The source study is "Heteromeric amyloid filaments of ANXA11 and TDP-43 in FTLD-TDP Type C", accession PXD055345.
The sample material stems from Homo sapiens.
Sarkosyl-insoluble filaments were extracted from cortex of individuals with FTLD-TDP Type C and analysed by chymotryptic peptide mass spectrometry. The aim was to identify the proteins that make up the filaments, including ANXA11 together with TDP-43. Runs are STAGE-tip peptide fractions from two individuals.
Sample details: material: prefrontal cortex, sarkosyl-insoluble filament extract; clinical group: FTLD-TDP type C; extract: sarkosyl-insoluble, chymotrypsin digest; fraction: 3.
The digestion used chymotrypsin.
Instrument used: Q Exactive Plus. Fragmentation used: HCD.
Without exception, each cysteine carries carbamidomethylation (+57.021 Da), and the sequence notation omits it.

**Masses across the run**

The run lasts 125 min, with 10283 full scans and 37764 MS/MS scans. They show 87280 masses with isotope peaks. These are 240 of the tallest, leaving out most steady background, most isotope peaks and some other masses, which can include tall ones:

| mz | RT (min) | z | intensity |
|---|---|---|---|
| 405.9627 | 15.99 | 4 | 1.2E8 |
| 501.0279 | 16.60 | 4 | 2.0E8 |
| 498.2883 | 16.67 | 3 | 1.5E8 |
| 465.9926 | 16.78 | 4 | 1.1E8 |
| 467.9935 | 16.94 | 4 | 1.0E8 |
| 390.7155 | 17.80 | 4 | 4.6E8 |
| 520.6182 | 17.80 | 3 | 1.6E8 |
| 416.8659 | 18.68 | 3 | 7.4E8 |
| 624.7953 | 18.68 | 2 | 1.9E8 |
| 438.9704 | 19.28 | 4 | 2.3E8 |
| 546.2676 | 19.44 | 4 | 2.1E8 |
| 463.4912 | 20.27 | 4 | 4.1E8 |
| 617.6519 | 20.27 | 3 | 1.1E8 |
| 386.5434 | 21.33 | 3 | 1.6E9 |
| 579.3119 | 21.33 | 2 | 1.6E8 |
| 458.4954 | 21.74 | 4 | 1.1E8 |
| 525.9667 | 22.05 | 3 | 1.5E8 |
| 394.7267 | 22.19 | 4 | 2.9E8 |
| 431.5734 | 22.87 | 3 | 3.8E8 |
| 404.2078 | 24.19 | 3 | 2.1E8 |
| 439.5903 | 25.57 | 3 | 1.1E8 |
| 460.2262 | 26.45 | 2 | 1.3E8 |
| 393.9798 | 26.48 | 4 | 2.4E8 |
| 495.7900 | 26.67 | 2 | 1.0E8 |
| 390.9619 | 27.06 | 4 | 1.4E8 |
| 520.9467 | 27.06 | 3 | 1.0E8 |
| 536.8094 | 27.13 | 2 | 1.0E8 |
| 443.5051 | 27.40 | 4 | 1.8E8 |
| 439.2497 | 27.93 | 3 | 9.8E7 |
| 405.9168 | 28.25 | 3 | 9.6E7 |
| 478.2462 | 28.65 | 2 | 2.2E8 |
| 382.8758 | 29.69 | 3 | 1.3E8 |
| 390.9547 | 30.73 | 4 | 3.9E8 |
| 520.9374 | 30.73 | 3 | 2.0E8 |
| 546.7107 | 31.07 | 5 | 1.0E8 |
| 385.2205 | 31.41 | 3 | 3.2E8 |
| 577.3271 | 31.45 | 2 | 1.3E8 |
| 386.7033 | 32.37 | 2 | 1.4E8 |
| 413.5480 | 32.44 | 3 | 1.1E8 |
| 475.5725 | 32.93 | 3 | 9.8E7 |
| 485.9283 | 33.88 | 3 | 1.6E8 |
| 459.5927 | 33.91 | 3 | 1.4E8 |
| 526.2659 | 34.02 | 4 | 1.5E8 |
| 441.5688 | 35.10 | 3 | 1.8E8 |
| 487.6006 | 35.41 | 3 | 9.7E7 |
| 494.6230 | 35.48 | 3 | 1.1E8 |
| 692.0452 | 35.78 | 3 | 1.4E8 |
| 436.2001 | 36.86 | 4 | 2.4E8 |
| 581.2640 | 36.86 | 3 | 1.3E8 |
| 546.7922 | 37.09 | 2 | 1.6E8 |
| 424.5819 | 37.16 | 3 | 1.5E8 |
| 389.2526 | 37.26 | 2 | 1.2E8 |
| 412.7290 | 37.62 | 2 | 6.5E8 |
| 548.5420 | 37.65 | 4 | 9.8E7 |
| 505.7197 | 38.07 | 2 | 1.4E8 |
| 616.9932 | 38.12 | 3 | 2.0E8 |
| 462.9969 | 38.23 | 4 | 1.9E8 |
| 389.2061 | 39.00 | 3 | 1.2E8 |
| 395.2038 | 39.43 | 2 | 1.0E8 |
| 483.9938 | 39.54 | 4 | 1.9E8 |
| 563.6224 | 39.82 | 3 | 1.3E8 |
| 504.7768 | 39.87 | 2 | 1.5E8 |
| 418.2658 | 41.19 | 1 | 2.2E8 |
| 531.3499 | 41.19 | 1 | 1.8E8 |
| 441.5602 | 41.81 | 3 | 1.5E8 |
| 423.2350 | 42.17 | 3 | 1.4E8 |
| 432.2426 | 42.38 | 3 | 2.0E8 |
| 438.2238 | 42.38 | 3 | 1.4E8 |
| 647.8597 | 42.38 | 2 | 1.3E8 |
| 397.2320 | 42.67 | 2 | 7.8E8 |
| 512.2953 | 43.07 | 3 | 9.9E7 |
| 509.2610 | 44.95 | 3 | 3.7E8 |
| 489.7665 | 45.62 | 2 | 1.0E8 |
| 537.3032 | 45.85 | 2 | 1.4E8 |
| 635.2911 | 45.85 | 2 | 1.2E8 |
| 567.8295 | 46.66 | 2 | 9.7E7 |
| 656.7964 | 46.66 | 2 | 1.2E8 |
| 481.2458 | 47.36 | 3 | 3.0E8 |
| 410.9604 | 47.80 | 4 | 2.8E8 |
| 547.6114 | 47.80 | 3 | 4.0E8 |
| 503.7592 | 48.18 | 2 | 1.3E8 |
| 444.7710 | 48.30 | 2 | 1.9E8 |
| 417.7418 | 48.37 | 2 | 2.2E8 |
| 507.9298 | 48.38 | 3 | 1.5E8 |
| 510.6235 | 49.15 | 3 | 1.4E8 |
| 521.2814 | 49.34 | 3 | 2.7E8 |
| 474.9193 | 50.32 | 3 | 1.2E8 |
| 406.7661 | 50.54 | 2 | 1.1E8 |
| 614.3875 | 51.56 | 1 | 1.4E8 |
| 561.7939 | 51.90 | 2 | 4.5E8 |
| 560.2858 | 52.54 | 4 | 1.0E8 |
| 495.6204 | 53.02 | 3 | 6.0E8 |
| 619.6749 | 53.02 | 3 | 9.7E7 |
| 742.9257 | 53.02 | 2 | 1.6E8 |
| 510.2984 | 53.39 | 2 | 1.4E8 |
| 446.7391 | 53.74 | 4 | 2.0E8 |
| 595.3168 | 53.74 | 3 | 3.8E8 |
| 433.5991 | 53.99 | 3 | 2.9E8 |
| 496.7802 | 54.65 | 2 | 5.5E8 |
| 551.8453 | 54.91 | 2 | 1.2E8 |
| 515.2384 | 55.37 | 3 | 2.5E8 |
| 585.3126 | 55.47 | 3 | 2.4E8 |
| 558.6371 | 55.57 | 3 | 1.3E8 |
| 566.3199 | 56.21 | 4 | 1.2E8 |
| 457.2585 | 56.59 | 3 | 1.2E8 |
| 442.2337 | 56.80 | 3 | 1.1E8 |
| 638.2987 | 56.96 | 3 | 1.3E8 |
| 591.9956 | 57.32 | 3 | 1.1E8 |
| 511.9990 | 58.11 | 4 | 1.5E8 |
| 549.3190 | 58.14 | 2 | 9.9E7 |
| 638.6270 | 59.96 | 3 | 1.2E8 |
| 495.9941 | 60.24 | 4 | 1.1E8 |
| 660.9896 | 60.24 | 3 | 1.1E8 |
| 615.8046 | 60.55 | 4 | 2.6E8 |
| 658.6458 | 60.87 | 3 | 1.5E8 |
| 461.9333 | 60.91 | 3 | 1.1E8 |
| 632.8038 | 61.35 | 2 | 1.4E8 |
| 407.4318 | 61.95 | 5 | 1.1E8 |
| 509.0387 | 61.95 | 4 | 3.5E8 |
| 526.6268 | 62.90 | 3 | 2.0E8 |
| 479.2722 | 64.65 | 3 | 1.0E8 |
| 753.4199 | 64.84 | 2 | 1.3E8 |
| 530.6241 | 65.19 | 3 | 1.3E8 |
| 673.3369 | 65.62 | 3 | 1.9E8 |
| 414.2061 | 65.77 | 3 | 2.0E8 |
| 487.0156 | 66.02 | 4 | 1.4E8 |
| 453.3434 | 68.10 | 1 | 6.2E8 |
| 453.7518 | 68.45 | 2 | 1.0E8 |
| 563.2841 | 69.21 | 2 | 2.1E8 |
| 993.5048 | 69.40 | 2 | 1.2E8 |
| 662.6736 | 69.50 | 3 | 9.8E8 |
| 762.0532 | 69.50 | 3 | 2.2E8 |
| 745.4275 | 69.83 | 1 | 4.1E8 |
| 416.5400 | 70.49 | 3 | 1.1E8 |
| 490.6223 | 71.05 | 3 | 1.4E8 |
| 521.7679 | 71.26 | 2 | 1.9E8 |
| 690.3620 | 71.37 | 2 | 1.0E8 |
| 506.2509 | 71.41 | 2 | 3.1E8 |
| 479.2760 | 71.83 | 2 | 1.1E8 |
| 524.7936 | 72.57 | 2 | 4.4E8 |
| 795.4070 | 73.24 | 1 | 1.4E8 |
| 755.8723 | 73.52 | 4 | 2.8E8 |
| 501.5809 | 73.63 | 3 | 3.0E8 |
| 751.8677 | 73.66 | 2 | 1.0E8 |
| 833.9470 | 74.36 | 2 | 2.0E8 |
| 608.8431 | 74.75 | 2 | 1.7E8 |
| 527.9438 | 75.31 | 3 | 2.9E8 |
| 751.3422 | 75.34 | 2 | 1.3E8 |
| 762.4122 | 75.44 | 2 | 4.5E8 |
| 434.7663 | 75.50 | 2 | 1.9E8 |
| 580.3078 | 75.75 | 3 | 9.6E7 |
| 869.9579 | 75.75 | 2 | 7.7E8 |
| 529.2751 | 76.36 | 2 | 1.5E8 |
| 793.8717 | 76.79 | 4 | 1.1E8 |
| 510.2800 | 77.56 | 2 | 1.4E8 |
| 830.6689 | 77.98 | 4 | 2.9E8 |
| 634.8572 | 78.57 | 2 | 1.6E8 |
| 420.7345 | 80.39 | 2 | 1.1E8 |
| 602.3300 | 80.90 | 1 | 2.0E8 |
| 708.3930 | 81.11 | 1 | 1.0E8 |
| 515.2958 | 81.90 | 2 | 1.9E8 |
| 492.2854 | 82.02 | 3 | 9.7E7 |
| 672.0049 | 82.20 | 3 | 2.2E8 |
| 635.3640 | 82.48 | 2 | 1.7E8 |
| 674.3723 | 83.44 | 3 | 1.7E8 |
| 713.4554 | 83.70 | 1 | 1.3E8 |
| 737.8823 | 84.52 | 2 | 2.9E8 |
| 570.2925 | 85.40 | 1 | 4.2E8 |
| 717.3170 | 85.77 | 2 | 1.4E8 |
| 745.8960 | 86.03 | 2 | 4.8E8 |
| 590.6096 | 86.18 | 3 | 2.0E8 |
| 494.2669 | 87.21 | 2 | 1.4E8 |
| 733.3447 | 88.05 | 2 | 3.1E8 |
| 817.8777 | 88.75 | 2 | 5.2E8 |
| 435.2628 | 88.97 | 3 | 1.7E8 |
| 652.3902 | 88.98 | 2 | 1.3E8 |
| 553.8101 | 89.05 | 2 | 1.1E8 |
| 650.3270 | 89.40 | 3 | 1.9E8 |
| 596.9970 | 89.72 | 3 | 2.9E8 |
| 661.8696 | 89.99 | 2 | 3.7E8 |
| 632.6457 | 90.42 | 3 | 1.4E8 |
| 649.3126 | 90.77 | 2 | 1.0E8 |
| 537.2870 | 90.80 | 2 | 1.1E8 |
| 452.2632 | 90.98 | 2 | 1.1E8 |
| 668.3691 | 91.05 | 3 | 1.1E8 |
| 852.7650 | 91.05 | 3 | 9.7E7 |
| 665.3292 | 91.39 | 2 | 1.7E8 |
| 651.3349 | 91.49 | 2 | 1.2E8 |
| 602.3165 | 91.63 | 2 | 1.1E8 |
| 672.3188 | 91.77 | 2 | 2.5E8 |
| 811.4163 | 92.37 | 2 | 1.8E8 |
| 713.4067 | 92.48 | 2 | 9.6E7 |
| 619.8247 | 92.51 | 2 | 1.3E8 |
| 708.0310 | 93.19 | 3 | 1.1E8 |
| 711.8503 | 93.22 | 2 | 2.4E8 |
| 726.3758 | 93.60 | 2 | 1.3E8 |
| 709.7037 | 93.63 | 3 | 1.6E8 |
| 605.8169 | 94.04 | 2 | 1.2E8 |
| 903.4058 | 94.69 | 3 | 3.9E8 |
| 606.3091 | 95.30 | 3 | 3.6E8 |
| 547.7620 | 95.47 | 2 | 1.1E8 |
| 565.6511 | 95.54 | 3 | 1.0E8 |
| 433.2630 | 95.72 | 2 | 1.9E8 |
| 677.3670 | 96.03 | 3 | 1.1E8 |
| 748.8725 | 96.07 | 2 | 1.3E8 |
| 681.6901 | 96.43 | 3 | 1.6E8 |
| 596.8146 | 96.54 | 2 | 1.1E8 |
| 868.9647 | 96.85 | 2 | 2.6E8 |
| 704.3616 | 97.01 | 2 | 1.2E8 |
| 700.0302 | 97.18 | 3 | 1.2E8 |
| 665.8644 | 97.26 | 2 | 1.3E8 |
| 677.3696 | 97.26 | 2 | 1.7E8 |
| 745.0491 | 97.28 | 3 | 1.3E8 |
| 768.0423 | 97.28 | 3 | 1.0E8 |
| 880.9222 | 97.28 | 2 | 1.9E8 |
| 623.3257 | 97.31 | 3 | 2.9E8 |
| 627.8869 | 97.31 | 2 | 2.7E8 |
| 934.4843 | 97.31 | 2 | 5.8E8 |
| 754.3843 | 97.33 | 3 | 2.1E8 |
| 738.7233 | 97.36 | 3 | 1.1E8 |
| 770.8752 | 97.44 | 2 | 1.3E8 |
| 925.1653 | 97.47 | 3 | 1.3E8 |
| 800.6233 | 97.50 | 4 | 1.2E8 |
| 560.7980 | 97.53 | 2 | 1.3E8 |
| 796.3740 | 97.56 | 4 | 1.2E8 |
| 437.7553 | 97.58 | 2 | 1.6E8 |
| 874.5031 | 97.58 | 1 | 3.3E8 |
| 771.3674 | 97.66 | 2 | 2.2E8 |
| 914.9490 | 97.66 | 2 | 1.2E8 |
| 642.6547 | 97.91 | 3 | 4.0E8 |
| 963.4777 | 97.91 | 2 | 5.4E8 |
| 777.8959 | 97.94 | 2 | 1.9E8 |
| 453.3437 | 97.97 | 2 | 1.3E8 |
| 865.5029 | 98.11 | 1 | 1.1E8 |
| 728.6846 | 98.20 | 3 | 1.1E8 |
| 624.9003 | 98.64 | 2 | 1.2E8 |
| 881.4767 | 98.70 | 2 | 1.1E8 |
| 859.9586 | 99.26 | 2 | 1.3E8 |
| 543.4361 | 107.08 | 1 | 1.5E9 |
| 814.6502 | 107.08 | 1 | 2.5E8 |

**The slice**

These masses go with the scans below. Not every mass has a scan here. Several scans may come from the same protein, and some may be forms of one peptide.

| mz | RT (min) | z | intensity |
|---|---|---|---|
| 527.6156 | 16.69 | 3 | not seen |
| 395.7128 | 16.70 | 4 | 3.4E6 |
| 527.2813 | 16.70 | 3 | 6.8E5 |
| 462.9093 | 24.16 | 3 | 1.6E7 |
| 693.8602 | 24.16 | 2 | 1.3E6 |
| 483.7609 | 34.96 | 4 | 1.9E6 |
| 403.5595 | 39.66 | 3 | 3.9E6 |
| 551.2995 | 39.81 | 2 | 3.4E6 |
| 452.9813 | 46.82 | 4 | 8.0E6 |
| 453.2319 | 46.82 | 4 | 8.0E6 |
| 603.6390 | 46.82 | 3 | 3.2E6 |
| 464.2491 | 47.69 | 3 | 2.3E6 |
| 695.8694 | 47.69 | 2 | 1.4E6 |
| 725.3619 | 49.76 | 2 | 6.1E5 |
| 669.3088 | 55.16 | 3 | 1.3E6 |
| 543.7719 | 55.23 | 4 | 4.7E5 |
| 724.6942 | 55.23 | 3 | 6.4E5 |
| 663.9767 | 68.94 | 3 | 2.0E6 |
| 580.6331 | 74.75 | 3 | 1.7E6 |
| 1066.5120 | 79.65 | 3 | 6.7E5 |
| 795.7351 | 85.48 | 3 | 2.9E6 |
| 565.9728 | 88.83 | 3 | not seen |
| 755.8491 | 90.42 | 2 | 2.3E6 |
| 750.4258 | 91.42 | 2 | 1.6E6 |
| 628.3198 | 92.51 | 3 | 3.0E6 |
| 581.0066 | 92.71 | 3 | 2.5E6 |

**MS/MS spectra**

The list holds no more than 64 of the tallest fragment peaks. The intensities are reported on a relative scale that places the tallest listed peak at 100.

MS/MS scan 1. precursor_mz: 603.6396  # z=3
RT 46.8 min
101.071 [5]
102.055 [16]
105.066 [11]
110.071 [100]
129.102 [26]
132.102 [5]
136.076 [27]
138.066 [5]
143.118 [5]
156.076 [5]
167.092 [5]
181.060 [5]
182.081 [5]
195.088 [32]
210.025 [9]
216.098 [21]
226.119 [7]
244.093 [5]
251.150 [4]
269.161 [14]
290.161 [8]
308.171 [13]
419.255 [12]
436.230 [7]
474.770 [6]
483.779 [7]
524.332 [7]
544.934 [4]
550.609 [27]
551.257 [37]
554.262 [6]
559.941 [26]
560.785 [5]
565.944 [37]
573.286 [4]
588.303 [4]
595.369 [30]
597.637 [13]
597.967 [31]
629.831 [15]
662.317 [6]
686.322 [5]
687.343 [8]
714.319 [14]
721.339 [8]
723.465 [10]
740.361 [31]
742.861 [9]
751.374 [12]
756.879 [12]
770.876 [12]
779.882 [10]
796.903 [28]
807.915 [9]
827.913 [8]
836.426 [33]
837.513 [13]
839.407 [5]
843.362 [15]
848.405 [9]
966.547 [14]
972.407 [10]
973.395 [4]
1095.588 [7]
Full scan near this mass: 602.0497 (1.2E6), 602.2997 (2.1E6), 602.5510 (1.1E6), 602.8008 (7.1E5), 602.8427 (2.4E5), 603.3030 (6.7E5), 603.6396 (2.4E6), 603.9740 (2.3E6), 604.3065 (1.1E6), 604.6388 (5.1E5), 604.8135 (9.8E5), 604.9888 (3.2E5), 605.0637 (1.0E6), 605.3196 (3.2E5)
First choice: HGIQDYEENKARVHL
Confidence: secure
Competing matches: none
Peaks accounted for: immonium Q 101.071, immonium E 102.055, immonium H 110.071, y(1) 132.102, immonium Y 136.076, a(2) 167.092, b(2) 195.088, int QD-28 216.098, int QD 244.093, y(2)-18 251.150, y(2) 269.161, b(3)-18 290.161, b(3) 308.171, y(7)(2+) 419.255, b(4) 436.230, y(8)-18(2+) 474.770, y(8)(2+) 483.779, y(4) 524.332, b(5) 551.257, y(5) 595.369, precursor-18(3+) 597.637, precursor-17(3+) 597.967, y(10)(2+) 629.831, a(6) 686.322, y(11)(2+) 687.343, b(6) 714.319, b(12)(2+) 721.339, y(6) 723.465, y(12)-17(2+) 742.861, y(12)(2+) 751.374, b(13)(2+) 770.876, y(13)(2+) 807.915, y(14)-17(2+) 827.913, y(14)(2+) 836.426, b(14)(2+) 839.407, b(7) 843.362, y(8) 966.547, b(8) 972.407, y(9) 1095.588

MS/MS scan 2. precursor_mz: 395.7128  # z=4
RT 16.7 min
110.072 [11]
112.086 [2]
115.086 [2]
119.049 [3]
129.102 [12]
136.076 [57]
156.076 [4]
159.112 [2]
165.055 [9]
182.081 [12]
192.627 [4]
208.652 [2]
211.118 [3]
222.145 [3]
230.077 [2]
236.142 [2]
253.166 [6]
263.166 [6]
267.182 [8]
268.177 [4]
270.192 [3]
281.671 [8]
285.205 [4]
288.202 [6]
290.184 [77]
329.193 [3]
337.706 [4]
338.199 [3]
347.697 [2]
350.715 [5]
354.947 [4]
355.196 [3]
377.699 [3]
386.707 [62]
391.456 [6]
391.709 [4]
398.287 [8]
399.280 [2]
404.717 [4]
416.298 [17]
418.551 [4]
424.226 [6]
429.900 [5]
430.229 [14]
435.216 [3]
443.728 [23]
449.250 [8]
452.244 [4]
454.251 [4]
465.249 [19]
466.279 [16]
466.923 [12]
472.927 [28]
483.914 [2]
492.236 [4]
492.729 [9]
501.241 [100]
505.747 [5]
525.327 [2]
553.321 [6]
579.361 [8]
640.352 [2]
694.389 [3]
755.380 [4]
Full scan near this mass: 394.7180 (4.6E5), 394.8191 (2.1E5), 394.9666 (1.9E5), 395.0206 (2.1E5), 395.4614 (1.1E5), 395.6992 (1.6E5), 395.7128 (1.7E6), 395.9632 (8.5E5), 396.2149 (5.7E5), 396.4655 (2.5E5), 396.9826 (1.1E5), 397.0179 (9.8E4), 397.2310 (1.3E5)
First choice: ARRSVSDNDIRKY
Confidence: secure
Competing matches: none
Peaks accounted for: immonium R-17 112.086, immonium Y 136.076, y(1) 182.081, b(3)(2+) 192.627, b(2)-17 211.118, int DN 230.077, b(4)(2+) 236.142, int IR 270.192, y(4)-17(2+) 281.671, int RK 285.205, y(4)(2+) 290.184, b(6)(2+) 329.193, y(5)(2+) 347.697, b(7)-18(2+) 377.699, b(7)(2+) 386.707, precursor-17(4+) 391.456, precursor-17(4+) isotope 391.709, int IRK 398.287, y(6)(2+) 404.717, b(11)(3+) 424.226, b(8)-17(2+) 435.216, b(8)(2+) 443.728, y(3)-17 449.250, b(4)-17 454.251, y(3) 466.279, b(12)(3+) 466.923, b(9)-18(2+) 492.236, b(9)-17(2+) 492.729, b(9)(2+) 501.241, y(8)(2+) 505.747, b(5)-17 553.321, y(4) 579.361, b(6)-17 640.352, y(5) 694.389, b(7)-17 755.380

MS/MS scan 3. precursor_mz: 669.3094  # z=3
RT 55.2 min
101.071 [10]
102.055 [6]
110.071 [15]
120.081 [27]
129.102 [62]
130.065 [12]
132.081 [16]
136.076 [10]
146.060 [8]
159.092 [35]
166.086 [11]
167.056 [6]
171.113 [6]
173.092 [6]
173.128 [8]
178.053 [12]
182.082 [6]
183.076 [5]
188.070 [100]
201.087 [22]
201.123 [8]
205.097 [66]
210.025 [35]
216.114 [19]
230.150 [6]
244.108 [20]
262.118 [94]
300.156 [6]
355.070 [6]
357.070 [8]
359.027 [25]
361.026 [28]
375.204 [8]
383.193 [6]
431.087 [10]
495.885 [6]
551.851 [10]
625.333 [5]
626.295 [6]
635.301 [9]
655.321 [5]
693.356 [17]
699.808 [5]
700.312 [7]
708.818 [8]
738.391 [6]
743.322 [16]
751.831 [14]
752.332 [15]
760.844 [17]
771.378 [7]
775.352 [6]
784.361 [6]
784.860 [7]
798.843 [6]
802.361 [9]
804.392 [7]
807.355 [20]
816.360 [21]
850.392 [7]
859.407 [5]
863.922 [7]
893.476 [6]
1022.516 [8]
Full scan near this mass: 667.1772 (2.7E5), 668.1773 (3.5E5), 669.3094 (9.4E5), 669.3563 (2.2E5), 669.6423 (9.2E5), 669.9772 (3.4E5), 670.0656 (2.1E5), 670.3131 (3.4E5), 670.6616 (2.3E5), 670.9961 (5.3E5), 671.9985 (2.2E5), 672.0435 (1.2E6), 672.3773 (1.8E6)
First choice: EAVTKNIHESCM(ox)SQIGW
Confidence: secure
Competing matches: none
Peaks accounted for: immonium Q 101.071, a(1) 102.055, immonium H 110.071, immonium W 159.092, a(2) 173.092, b(2)-18 183.076, b(2) 201.087, y(1) 205.097, y(2)-18 244.108, y(2) 262.118, b(3) 300.156, y(3) 375.204, b(4)-18 383.193, b(6)-18 625.333, b(11)-18(2+) 626.295, b(11)(2+) 635.301, b(12)-18(2+) 699.808, b(12)-17(2+) 700.312, b(12)(2+) 708.818, b(13)-18(2+) 743.322, b(13)(2+) 752.332, b(14)-18(2+) 807.355, b(14)(2+) 816.360, b(8) 893.476, b(9) 1022.516

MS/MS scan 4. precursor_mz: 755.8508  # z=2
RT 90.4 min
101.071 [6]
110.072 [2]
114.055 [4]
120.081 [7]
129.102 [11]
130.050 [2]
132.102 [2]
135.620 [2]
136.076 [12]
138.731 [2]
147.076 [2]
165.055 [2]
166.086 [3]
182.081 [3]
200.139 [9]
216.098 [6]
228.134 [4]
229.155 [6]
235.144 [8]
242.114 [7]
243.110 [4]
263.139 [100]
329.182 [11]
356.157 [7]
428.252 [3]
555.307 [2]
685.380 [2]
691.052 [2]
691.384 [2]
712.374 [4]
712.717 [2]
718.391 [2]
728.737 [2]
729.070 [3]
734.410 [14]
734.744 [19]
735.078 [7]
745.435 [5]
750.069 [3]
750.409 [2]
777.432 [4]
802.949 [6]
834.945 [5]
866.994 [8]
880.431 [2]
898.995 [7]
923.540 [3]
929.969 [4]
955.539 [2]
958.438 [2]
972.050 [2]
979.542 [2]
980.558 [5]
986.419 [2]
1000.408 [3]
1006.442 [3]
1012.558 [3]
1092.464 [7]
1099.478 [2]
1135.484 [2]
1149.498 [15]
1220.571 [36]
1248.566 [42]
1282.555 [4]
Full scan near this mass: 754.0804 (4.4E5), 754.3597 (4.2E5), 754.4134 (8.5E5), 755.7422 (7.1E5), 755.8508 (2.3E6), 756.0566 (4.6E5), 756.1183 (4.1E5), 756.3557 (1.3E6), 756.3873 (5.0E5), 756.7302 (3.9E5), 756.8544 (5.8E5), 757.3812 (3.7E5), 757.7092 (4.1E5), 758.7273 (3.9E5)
First choice: YVENERWDGVPF
Confidence: probable
Competing matches: none
Peaks accounted for: immonium F 120.081, immonium Y 136.076, y(1) 166.086, a(2) 235.144, b(2) 263.139, b(9) 1149.498, a(10) 1220.571, b(10) 1248.566

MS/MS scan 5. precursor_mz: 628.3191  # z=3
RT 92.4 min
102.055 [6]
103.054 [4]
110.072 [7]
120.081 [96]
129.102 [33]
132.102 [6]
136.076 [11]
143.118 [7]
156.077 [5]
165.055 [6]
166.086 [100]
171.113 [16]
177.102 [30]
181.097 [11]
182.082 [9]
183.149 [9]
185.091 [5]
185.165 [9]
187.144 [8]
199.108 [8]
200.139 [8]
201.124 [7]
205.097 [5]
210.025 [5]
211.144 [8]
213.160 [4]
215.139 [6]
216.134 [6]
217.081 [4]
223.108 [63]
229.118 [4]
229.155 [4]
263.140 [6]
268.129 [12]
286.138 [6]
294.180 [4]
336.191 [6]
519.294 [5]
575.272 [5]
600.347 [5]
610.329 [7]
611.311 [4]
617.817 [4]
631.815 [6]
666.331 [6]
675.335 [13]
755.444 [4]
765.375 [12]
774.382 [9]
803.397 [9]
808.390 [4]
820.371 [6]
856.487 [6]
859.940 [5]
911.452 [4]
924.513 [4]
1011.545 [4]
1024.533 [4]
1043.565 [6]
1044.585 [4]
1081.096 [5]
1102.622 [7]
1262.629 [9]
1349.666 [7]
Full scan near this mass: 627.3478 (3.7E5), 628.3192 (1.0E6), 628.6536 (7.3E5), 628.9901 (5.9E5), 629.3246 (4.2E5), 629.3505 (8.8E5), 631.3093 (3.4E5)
First choice: KKFN(deam)GEDIDTISPTLGF
Confidence: probable
Competing matches: none
Peaks accounted for: immonium E 102.055, immonium F 120.081, b(2)(2+) 129.102, int LG-28 143.118, y(1) 166.086, int LG 171.113, int PT-18 181.097, int SP 185.091, int TI-28 187.144, int PT 199.108, int IS 201.124, y(2)-18 205.097, int TI 215.139, int DT 217.081, y(2) 223.108, int DI 229.118, int SPT-18 268.129, int SPT 286.138, y(3) 336.191, b(4) 519.294, b(10)(2+) 575.272, b(11)(2+) 631.815, b(12)-18(2+) 666.331, b(12)(2+) 675.335, b(14)-18(2+) 765.375, b(14)(2+) 774.382, b(7) 820.371, b(11) 1262.629, b(12) 1349.666

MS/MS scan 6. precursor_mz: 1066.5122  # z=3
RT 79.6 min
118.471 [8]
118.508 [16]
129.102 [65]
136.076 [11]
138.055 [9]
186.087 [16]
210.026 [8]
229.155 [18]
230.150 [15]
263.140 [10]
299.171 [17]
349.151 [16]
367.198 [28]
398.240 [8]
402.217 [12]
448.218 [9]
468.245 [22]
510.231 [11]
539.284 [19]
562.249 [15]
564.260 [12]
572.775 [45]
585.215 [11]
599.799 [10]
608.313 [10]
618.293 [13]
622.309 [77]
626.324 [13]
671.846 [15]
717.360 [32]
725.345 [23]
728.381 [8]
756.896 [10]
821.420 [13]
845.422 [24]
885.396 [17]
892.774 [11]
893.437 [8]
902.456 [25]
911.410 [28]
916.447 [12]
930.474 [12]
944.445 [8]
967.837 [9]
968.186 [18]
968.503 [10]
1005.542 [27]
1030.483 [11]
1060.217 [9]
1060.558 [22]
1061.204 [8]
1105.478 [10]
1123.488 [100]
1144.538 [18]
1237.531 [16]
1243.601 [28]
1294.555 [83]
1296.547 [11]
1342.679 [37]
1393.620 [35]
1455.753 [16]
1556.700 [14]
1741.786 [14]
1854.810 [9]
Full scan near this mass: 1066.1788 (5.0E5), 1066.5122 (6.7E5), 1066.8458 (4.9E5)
First choice: KCISEVQANNVVLGQYVGNPDGEGEATKGY as its M+1 isotope
Confidence: secure
Competing matches: none
Peaks accounted for: immonium Y 136.076, int AN 186.087, int TK 230.150, int YV 263.140, int VQA 299.171, int GQY 349.151, y(3) 367.198, int VLGQ 398.240, b(3) 402.217, int GQYV 448.218, y(4) 468.245, y(5) 539.284, y(11)(2+) 562.249, b(10)-17(2+) 564.260, b(10)(2+) 572.775, int PDGEGE 585.215, b(5) 618.293, b(11)(2+) 622.309, b(12)(2+) 671.846, b(6) 717.360, y(7) 725.345, b(13)(2+) 728.381, b(14)(2+) 756.896, b(7) 845.422, b(16)(2+) 902.456, y(9) 911.410, b(8) 916.447, y(11)-18 1105.478, y(11) 1123.488, b(10) 1144.538, y(12) 1237.531, b(11) 1243.601, y(13) 1294.555, b(12) 1342.679, y(14) 1393.620, b(13) 1455.753, y(15) 1556.700, y(17) 1741.786

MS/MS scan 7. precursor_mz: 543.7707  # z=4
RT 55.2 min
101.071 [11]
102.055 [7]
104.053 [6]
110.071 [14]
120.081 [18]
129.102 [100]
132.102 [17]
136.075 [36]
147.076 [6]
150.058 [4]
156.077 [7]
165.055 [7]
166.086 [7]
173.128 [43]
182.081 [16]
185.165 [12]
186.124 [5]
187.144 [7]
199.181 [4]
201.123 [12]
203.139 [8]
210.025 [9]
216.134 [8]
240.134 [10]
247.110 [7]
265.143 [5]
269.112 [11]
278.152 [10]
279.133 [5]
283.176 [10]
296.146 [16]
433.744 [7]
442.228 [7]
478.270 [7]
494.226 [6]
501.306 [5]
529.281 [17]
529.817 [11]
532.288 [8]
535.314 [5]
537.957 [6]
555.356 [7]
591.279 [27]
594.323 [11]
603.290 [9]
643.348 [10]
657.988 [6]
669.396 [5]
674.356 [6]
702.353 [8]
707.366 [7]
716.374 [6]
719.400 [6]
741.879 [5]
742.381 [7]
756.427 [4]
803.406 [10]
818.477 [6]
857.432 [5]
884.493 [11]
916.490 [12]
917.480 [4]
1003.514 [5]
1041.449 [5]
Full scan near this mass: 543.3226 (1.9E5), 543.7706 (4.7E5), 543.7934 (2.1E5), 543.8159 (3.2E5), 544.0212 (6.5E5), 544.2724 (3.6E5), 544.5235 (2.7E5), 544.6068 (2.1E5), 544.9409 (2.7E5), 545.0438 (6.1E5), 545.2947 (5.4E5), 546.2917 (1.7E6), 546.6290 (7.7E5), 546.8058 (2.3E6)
First choice: TVMRDVTISKSEYAPSEKM
Confidence: secure
Competing matches: none
Peaks accounted for: immonium E 102.055, immonium M 104.053, immonium Y 136.075, y(1) 150.058, a(2) 173.128, b(2) 201.123, y(2) 278.152, y(5)(2+) 296.146, int PSEK 442.228, y(4) 494.226, y(5) 591.279, b(5) 603.290, y(17)(3+) 657.988, b(12)(2+) 674.356, b(6) 702.353, b(7) 803.406, b(8) 916.490, b(9) 1003.514, y(9) 1041.449

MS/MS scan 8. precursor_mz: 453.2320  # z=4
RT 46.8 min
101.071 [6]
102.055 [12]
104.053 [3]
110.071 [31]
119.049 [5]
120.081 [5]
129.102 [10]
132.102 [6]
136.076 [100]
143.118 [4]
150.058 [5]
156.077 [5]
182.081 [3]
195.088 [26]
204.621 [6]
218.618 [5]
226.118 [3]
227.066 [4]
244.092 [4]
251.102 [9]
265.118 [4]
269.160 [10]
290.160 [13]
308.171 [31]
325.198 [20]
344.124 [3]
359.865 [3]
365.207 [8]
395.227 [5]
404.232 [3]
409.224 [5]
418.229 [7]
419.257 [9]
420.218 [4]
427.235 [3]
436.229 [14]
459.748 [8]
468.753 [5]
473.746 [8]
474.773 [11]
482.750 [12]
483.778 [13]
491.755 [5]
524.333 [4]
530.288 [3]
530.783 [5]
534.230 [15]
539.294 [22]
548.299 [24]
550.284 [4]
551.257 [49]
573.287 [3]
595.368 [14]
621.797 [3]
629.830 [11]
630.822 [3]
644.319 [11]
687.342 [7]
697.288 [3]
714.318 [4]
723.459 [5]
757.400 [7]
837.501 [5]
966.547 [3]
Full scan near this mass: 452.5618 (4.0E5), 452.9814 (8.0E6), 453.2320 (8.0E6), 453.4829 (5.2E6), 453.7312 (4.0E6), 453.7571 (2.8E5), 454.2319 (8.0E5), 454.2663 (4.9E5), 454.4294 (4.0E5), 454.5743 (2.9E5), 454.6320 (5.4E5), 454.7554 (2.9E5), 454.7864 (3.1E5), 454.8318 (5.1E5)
First choice: HGIQDYEENKARVHL as its M+1 isotope
Confidence: secure
Competing matches: none
Peaks accounted for: immonium Q 101.071, immonium E 102.055, immonium H 110.071, y(1) 132.102, immonium Y 136.076, b(2) 195.088, b(4)(2+) 218.618, int QD 244.092, y(2) 269.160, b(3)-18 290.160, b(3) 308.171, y(7)(2+) 419.257, y(10)(3+) 420.218, b(4) 436.229, y(8)-18(2+) 474.773, y(8)(2+) 483.778, y(4) 524.333, b(5)-17 534.230, y(9)-18(2+) 539.294, y(9)(2+) 548.299, b(5) 551.257, y(5) 595.368, y(10)(2+) 629.830, y(11)(2+) 687.342, b(6)-17 697.288, b(6) 714.318, y(6) 723.459, y(7) 837.501, y(8) 966.547

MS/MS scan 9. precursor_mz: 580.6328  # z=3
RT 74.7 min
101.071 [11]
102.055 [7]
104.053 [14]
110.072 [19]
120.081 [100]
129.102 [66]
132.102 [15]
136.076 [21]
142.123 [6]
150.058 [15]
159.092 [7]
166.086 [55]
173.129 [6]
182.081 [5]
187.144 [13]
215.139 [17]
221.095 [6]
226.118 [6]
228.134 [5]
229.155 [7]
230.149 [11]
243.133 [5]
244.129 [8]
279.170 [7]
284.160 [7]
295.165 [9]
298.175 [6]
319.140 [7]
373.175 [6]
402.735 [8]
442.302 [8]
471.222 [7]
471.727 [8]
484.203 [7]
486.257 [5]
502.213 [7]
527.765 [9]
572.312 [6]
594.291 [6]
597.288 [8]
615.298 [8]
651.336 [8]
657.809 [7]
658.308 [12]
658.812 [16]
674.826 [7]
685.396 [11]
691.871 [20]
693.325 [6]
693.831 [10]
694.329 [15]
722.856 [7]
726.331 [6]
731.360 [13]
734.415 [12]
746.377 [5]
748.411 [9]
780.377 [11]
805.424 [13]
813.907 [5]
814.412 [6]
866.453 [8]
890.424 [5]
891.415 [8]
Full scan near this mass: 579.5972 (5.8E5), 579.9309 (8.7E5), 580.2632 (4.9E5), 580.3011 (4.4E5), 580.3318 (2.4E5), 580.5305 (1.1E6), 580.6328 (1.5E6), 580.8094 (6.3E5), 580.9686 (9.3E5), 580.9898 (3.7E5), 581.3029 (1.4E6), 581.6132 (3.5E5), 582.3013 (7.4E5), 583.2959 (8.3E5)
First choice: ITKVQDFQEDKELF
Confidence: secure
Competing matches: none
Peaks accounted for: immonium Q 101.071, immonium E 102.055, immonium F 120.081, y(1) 166.086, a(2) 187.144, b(2) 215.139, y(2) 279.170, b(4) 442.302, int DKEL 486.257, int EDKE 502.213, y(5) 651.336, b(12)-17(2+) 722.856, b(12)(2+) 731.360, y(6) 780.377, y(13)(2+) 813.907, y(13)(2+) isotope 814.412, y(7)-18 890.424, y(7)-17 891.415

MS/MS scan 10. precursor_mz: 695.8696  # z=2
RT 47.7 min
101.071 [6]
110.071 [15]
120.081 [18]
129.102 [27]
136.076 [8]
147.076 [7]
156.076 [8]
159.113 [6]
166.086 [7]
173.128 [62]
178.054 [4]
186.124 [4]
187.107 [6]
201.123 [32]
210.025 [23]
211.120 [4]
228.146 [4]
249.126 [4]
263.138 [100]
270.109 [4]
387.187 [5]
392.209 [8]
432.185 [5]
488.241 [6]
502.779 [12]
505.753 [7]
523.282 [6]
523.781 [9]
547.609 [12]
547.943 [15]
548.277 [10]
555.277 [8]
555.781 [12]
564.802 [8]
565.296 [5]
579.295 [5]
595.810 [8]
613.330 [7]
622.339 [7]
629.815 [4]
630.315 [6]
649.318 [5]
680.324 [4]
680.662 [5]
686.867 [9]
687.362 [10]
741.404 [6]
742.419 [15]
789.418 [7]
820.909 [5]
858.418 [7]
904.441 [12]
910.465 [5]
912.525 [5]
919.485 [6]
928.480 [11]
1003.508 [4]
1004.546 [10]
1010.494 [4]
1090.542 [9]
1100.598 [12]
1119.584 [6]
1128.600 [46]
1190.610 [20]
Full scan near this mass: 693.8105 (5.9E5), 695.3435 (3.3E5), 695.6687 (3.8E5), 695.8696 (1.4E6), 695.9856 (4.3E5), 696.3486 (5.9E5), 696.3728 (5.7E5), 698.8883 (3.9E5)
First choice: TVADIRKQSEPF
Confidence: secure
Competing matches: none
Peaks accounted for: immonium Q 101.071, immonium F 120.081, y(1) 166.086, a(2) 173.128, b(2) 201.123, y(2) 263.138, b(4) 387.187, y(8)(2+) 502.779, b(10)(2+) 564.802, y(10)(2+) 595.810, b(11)(2+) 613.330, precursor-18(2+) 686.867, precursor-17(2+) 687.362, b(8) 912.525, y(8) 1004.546, a(10) 1100.598, y(9) 1119.584, b(10) 1128.600, y(10) 1190.610

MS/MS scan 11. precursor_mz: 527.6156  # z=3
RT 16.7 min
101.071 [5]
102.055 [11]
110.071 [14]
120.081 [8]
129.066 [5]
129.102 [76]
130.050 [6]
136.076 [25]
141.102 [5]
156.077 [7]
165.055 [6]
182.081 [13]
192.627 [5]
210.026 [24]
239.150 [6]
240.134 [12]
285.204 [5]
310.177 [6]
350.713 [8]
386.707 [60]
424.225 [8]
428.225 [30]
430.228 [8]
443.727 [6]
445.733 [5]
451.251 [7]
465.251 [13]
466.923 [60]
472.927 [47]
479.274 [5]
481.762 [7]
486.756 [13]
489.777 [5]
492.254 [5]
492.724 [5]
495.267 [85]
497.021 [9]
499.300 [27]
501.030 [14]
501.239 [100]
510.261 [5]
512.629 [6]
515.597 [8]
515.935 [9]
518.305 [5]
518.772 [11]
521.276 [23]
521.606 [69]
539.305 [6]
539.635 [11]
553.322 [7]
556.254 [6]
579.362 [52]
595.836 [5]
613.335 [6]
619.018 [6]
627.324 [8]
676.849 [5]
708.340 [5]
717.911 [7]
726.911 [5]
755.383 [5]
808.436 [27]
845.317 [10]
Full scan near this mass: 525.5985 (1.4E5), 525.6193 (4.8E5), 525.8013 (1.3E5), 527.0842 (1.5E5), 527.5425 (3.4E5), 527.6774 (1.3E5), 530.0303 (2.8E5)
First choice: ARRSVSDNDIRKY as its M+1 isotope
Confidence: secure
Competing matches: none
Peaks accounted for: immonium Y 136.076, y(1) 182.081, b(3)(2+) 192.627, y(2) 310.177, b(7)(2+) 386.707, b(8)(2+) 443.727, b(9)-17(2+) 492.724, b(9)(2+) 501.239, precursor-18(3+) 521.276, precursor-17(3+) 521.606, b(5)-17 553.322, y(4) 579.362, b(11)-17(2+) 627.324, y(11)(2+) 676.849, b(7)-17 755.383, y(6) 808.436

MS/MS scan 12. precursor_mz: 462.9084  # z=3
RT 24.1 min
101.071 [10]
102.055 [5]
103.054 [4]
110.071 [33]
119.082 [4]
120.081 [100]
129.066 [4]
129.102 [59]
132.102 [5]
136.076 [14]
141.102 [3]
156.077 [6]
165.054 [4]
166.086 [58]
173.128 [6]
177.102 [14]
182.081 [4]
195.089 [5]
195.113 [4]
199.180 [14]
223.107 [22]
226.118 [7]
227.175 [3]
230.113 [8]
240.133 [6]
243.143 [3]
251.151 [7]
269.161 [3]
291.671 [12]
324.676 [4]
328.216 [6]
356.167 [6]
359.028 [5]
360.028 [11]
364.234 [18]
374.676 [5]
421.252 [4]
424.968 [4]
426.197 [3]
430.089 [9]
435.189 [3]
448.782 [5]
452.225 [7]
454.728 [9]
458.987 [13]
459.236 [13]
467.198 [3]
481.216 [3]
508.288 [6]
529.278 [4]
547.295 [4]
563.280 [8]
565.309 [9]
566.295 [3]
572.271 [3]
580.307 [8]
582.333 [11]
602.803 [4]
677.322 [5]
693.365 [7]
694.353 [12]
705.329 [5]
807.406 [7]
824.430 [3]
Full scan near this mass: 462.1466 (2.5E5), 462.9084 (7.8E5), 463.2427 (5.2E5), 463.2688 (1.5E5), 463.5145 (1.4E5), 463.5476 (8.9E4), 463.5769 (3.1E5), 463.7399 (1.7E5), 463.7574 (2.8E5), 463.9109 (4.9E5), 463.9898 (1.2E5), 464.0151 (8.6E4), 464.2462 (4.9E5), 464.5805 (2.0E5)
First choice: LIHGSGQNKTQGF
Confidence: secure
Competing matches: none
Peaks accounted for: immonium Q 101.071, immonium H 110.071, immonium F 120.081, y(1) 166.086, int HG 195.089, a(2) 199.180, y(2) 223.107, b(2) 227.175, int TQ 230.113, int NK 243.143, int IH 251.151, b(3) 364.234, b(4) 421.252, y(4)-17 435.189, b(5) 508.288, b(6)-18 547.295, y(5)-17 563.280, b(6) 565.309, y(5) 580.307, b(12)-17(2+) 602.803, y(6)-17 677.322, b(7) 693.365, y(6) 694.353, b(8) 807.406

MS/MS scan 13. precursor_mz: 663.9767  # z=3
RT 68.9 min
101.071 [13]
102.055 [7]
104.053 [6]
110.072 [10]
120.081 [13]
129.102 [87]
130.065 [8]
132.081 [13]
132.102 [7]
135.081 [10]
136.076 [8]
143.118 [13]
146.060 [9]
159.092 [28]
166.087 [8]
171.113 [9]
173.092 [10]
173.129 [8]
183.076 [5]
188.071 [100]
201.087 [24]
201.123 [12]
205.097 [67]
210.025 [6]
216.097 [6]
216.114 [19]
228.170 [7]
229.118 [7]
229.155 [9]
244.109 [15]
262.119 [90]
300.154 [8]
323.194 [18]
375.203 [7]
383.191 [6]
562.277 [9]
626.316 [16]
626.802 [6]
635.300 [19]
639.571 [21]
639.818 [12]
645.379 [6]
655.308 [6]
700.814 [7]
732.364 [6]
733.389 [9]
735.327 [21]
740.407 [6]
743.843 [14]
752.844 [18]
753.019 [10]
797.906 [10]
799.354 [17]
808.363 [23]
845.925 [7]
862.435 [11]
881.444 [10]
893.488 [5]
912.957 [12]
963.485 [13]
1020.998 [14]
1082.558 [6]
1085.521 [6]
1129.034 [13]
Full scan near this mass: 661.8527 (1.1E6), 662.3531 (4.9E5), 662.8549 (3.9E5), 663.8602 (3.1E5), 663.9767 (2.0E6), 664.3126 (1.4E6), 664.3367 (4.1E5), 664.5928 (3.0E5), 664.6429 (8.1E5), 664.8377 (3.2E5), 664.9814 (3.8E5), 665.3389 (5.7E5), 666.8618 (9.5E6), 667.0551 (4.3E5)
Relative to scan 3, the neutral mass is about 16.00 Da lighter. Recurring here: that scan's b(2), b(3), b(8), b(11)(2+), y(1), y(2) and y(3). Shifted by that mass, divided by the ion's charge: scan 3's b(12)(2+) to 700.814, b(14)(2+) to 808.363.
First choice: EAVTKNIHESCMSQIGW
Confidence: secure
Competing matches: none
Peaks accounted for: immonium Q 101.071, a(1) 102.055, immonium M 104.053, immonium H 110.072, immonium W 159.092, a(2) 173.092, b(2)-18 183.076, b(2) 201.087, y(1) 205.097, y(2)-18 244.109, y(2) 262.119, b(3) 300.154, y(3) 375.203, b(4)-18 383.191, b(6)-17 626.316, b(11)(2+) 635.300, b(12)(2+) 700.814, b(13)-18(2+) 735.327, b(14)-18(2+) 799.354, b(14)(2+) 808.363, b(8) 893.488

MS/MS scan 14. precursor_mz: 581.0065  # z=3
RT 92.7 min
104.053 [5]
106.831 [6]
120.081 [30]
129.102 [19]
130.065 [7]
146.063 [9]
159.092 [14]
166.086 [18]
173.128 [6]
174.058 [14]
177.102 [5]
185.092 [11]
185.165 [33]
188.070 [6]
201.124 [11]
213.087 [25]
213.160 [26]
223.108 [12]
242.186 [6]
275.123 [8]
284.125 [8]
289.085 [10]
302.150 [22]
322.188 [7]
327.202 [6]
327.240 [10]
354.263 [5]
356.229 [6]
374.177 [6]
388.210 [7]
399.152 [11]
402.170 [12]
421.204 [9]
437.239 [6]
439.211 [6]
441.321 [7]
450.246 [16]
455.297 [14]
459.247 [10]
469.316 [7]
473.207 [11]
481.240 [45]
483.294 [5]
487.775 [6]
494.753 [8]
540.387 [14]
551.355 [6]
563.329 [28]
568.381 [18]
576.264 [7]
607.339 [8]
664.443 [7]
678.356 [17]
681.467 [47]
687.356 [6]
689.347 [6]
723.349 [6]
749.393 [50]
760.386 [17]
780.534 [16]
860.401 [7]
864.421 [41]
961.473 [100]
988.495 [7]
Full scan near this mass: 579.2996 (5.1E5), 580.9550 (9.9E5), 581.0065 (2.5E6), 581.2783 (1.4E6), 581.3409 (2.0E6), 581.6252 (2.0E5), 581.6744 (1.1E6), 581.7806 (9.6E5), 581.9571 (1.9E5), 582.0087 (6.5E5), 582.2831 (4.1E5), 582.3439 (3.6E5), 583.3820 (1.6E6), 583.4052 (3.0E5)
First choice: LVIKNLVPDADIQRF
Confidence: secure
Competing matches: none
Peaks accounted for: immonium F 120.081, y(1) 166.086, int PD-28 185.092, a(2) 185.165, int PD 213.087, b(2) 213.160, int IK 242.186, int PDA 284.125, y(2) 322.188, int NLV 327.202, int IKN 356.229, int PDAD 399.152, y(3) 450.246, int VIKN 455.297, int IKNL 469.316, y(8)(2+) 481.240, a(5) 540.387, b(5)-17 551.355, y(4) 563.329, b(5) 568.381, b(6)-17 664.443, y(5) 678.356, b(6) 681.467, y(6) 749.393, b(7) 780.534, y(7) 864.421, y(8) 961.473

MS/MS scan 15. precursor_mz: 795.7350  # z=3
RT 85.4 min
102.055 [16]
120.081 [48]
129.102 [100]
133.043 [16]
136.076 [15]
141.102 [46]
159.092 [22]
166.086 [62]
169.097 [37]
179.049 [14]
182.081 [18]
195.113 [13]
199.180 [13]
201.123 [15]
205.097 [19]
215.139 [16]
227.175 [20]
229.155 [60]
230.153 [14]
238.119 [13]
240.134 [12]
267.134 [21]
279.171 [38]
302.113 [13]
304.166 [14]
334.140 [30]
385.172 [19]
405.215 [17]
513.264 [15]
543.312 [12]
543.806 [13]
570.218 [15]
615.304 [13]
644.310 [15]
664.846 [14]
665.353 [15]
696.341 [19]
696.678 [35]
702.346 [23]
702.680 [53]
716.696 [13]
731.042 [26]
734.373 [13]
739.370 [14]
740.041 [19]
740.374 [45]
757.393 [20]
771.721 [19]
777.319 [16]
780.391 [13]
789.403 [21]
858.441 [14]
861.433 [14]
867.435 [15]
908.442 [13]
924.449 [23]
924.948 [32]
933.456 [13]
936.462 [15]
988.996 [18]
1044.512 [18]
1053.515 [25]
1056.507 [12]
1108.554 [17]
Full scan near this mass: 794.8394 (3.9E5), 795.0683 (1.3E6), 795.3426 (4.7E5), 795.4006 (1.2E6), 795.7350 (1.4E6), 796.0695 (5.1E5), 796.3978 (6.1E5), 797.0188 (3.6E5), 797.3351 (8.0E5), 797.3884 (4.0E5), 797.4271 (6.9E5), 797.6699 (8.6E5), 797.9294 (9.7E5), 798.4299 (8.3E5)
First choice: APSEKMITKVQDFQEDKELF as its M+2 isotope
Confidence: probable
Competing matches: none
Peaks accounted for: immonium E 102.055, immonium F 120.081, a(2) 141.102, y(1) 166.086, b(2) 169.097, b(3)-18 238.119, y(2) 279.171, b(4) 385.172, b(5) 513.264, b(6) 644.310, b(12)(2+) 664.846, b(12)(2+) isotope 665.353, b(7)-17 740.374, b(7) 757.393, b(8) 858.441, y(7) 908.442, b(16)(2+) 924.449, b(16)(2+) isotope 924.948, b(18)-17(2+) 1044.512

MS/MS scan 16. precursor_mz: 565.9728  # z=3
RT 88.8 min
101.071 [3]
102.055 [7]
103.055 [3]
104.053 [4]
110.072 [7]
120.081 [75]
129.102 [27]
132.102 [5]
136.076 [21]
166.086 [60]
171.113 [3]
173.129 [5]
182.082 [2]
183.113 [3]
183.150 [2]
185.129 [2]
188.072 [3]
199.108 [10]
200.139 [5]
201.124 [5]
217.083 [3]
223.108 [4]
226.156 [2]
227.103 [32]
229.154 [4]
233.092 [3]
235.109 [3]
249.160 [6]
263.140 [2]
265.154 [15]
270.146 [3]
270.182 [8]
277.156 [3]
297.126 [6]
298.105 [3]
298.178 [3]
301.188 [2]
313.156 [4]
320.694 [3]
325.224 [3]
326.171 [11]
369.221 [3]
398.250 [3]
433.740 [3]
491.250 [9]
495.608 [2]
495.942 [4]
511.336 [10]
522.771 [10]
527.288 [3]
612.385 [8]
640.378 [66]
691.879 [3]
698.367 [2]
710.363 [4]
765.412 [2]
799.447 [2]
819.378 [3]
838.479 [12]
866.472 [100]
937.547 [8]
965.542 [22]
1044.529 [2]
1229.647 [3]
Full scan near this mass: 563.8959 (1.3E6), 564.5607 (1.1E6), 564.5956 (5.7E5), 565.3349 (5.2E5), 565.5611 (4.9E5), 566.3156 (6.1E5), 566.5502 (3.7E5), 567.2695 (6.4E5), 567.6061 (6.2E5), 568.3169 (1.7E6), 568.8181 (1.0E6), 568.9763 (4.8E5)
First choice: KATPEEKLKLEDFF as its M+1 isotope
Confidence: probable
Competing matches: none
Peaks accounted for: immonium E 102.055, immonium F 120.081, y(1) 166.086, b(2)-17 183.113, b(2) 200.139, int ATP 270.146, b(3) 301.188, y(2) 313.156, b(5) 527.288, b(12)(2+) 691.879, b(13)(2+) 765.412

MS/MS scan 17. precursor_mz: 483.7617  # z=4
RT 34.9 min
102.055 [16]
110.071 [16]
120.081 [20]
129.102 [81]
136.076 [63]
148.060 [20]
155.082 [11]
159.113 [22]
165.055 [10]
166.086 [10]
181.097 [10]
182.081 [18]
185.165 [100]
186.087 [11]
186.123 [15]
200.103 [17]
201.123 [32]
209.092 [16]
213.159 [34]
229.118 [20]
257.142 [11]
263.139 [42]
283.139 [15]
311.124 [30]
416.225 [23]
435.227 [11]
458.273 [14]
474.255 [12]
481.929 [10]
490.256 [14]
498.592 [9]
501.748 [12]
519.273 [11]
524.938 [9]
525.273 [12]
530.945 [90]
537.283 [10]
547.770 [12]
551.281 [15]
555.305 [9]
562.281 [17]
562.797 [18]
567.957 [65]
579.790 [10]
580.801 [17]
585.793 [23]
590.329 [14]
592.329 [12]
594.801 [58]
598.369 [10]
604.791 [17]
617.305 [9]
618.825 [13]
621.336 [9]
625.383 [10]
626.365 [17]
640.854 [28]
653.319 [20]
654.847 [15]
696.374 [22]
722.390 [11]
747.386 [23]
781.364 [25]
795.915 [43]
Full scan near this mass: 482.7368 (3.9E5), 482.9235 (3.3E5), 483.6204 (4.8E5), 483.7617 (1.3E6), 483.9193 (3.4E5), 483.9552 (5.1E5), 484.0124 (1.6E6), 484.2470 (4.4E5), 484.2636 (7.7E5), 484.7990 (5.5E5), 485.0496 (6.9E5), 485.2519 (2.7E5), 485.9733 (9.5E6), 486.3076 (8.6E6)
First choice: no reliable match

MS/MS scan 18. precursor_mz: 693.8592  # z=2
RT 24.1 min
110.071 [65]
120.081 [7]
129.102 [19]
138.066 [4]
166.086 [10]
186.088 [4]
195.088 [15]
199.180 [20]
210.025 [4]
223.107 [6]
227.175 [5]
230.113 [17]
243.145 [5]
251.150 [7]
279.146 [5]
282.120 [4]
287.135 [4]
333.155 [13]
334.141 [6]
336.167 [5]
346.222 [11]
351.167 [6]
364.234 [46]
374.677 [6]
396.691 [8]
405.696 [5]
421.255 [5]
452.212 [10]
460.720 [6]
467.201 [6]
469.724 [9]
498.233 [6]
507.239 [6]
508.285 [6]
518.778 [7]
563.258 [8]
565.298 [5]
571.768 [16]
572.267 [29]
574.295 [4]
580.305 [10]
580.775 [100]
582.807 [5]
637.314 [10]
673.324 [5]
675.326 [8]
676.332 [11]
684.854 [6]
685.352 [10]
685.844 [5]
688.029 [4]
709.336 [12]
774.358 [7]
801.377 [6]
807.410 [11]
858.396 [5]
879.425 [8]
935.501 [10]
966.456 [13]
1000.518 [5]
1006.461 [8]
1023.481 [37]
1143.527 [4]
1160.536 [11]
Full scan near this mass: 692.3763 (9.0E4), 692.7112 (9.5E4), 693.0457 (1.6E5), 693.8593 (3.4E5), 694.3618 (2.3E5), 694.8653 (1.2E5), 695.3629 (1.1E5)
The same neutral mass as scan 12, in a different charge state and at about the same time. The peaks in common include that scan's b(3), b(4), b(5), b(6), b(8), y(1), y(2) and y(5).
First choice: LIHGSGQNKTQGF
Confidence: secure
Competing matches: none
Peaks accounted for: immonium H 110.071, immonium F 120.081, y(1) 166.086, int GQ 186.088, int HG 195.088, a(2) 199.180, y(2) 223.107, b(2) 227.175, int TQ 230.113, int NK 243.145, int IH 251.150, int HGS 282.120, int TQG 287.135, y(3)-18 333.155, y(3)-17 334.141, b(3)-18 346.222, y(3) 351.167, b(3) 364.234, b(4) 421.255, y(4) 452.212, b(5) 508.285, b(10)(2+) 518.778, b(6) 565.298, y(11)-18(2+) 571.768, y(11)-17(2+) 572.267, b(11)-17(2+) 574.295, y(5) 580.305, y(11)(2+) 580.775, b(11)(2+) 582.807, y(12)(2+) 637.314, b(7)-17 676.332, precursor-18(2+) 684.854, precursor-17(2+) 685.352, b(8) 807.410, y(8) 879.425, b(9) 935.501, y(9) 966.456, y(10)-17 1006.461, y(10) 1023.481, y(11)-17 1143.527, y(11) 1160.536

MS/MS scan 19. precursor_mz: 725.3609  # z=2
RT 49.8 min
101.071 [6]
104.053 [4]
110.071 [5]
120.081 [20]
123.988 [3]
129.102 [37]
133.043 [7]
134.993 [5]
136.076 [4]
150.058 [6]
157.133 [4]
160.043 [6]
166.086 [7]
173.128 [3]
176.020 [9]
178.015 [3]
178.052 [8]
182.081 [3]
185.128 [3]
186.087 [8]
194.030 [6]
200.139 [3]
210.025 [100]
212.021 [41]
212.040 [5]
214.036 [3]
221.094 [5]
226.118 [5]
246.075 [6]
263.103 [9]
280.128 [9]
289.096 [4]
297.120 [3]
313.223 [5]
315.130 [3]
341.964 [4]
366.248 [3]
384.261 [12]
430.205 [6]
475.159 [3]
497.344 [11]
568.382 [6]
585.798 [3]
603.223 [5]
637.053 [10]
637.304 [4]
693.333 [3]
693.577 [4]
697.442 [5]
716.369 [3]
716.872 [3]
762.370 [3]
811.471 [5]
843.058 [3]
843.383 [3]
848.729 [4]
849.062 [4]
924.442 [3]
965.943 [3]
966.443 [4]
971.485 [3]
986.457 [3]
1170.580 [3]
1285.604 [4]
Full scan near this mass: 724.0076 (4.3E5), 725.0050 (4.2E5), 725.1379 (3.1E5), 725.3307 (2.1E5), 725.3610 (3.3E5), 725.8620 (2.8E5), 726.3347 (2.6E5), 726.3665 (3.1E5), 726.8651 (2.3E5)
First choice: LAKAIANECQANF
Confidence: secure
Competing matches: none
Peaks accounted for: immonium Q 101.071, immonium F 120.081, immonium C(cam) 133.043, a(2) 157.133, y(1) 166.086, b(2) 185.128, y(2)-17 263.103, y(2) 280.128, int ANE-18 297.120, b(3) 313.223, int ANE 315.130, b(4)-18 366.248, b(4) 384.261, int ANEC 475.159, b(5) 497.344, b(6) 568.382, b(11)(2+) 585.798, b(8) 811.471, b(9) 971.485, b(11) 1170.580

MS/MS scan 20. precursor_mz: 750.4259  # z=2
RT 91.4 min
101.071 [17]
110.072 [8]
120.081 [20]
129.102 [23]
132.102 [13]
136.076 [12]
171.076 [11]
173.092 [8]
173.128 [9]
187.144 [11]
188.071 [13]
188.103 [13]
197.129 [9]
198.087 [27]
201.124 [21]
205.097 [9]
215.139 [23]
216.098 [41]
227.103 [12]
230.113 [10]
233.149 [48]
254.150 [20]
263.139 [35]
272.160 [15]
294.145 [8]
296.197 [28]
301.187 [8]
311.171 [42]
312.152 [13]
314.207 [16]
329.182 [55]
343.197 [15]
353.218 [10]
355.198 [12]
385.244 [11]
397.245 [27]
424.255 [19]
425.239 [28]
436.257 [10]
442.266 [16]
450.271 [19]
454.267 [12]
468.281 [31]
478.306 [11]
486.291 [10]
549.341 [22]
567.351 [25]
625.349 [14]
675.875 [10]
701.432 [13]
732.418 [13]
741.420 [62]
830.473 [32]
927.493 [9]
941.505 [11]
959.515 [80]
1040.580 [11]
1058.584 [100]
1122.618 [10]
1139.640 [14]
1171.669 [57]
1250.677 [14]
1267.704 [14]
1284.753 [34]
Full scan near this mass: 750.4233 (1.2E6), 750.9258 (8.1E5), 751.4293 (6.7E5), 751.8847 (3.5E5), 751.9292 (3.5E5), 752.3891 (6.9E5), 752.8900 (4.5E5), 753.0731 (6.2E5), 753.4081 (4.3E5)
First choice: QSLLVEERLAGATL
Confidence: secure
Competing matches: none
Peaks accounted for: a(1) 101.071, y(1) 132.102, int AT 173.092, int SL-28 173.128, a(2) 188.103, b(2)-18 198.087, int SL 201.124, y(2)-18 215.139, b(2) 216.098, int GAT 230.113, y(2) 233.149, int SLL-18 296.197, a(3) 301.187, b(3)-18 311.171, b(3)-17 312.152, int SLL 314.207, b(3) 329.182, y(4)-18 343.197, b(4)-18 424.255, b(4)-17 425.239, b(4) 442.266, b(12)-18(2+) 625.349, b(13)-18(2+) 675.875, y(7) 701.432, precursor-18(2+) 741.420, y(8) 830.473, y(9)-18 941.505, y(9) 959.515, y(10)-18 1040.580, y(10) 1058.584, b(10)-17 1122.618, b(10) 1139.640, y(11) 1171.669, b(12)-17 1250.677, b(12) 1267.704, y(12) 1284.753

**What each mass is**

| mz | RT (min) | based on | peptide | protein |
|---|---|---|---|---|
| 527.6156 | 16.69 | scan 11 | ARRSVSDNDIRKY as its M+1 isotope | VCP |
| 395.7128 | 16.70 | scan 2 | ARRSVSDNDIRKY | VCP |
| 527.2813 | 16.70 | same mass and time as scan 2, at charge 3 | ARRSVSDNDIRKY | VCP |
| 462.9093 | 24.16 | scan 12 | LIHGSGQNKTQGF | PHYH |
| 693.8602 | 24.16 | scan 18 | LIHGSGQNKTQGF | PHYH |
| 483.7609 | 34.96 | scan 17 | unassigned | - |
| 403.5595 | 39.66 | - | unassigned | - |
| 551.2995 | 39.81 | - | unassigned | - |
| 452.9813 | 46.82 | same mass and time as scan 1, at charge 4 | HGIQDYEENKARVHL | PHYH |
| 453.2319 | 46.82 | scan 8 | HGIQDYEENKARVHL as its M+1 isotope | PHYH |
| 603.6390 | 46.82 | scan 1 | HGIQDYEENKARVHL | PHYH |
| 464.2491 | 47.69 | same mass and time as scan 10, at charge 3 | TVADIRKQSEPF | G6PD |
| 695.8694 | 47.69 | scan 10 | TVADIRKQSEPF | G6PD |
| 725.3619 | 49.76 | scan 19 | LAKAIANECQANF | VCP |
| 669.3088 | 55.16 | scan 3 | EAVTKNIHESCM(ox)SQIGW | G6PD |
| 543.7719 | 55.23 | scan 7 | TVMRDVTISKSEYAPSEKM | PHYH |
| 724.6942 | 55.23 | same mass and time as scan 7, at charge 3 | TVMRDVTISKSEYAPSEKM | PHYH |
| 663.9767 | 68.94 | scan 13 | EAVTKNIHESCMSQIGW | G6PD |
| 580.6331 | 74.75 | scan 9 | ITKVQDFQEDKELF | PHYH |
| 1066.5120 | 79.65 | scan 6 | KCISEVQANNVVLGQYVGNPDGEGEATKGY as its M+1 isotope | G6PD |
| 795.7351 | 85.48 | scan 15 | APSEKMITKVQDFQEDKELF as its M+2 isotope | PHYH |
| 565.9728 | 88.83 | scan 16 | KATPEEKLKLEDFF as its M+1 isotope | G6PD |
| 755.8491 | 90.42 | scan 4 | YVENERWDGVPF | G6PD |
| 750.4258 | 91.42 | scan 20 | QSLLVEERLAGATL | ARL2 |
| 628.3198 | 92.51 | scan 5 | KKFN(deam)GEDIDTISPTLGF | ARL2 |
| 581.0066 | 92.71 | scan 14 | LVIKNLVPDADIQRF | PHYH |

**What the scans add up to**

- Scans 1, 7, 8, 9, 12, 14, 15 and 18: 6 peptides of Phytanoyl-CoA dioxygenase, peroxisomal (PHYH, O14832). These scans cover residues 67-81, 99-131, 234-248 and 262-274 of its 338 residues.
- Scans 2, 11 and 19: 2 peptides of Transitional endoplasmic reticulum ATPase (VCP, P55072). These scans cover residues 527-539 and 743-755 of its 806 residues.
- Scans 3, 4, 6, 10, 13 and 16: 5 peptides of Glucose-6-phosphate 1-dehydrogenase (G6PD, P11413). These scans cover residues 76-87, 89-102, 148-164, 293-322 and 343-354 of its 515 residues.
- Scans 5 and 20: 2 peptides of ADP-ribosylation factor-like protein 2 (ARL2, P36404). These scans cover residues 34-50 and 107-120 of its 184 residues.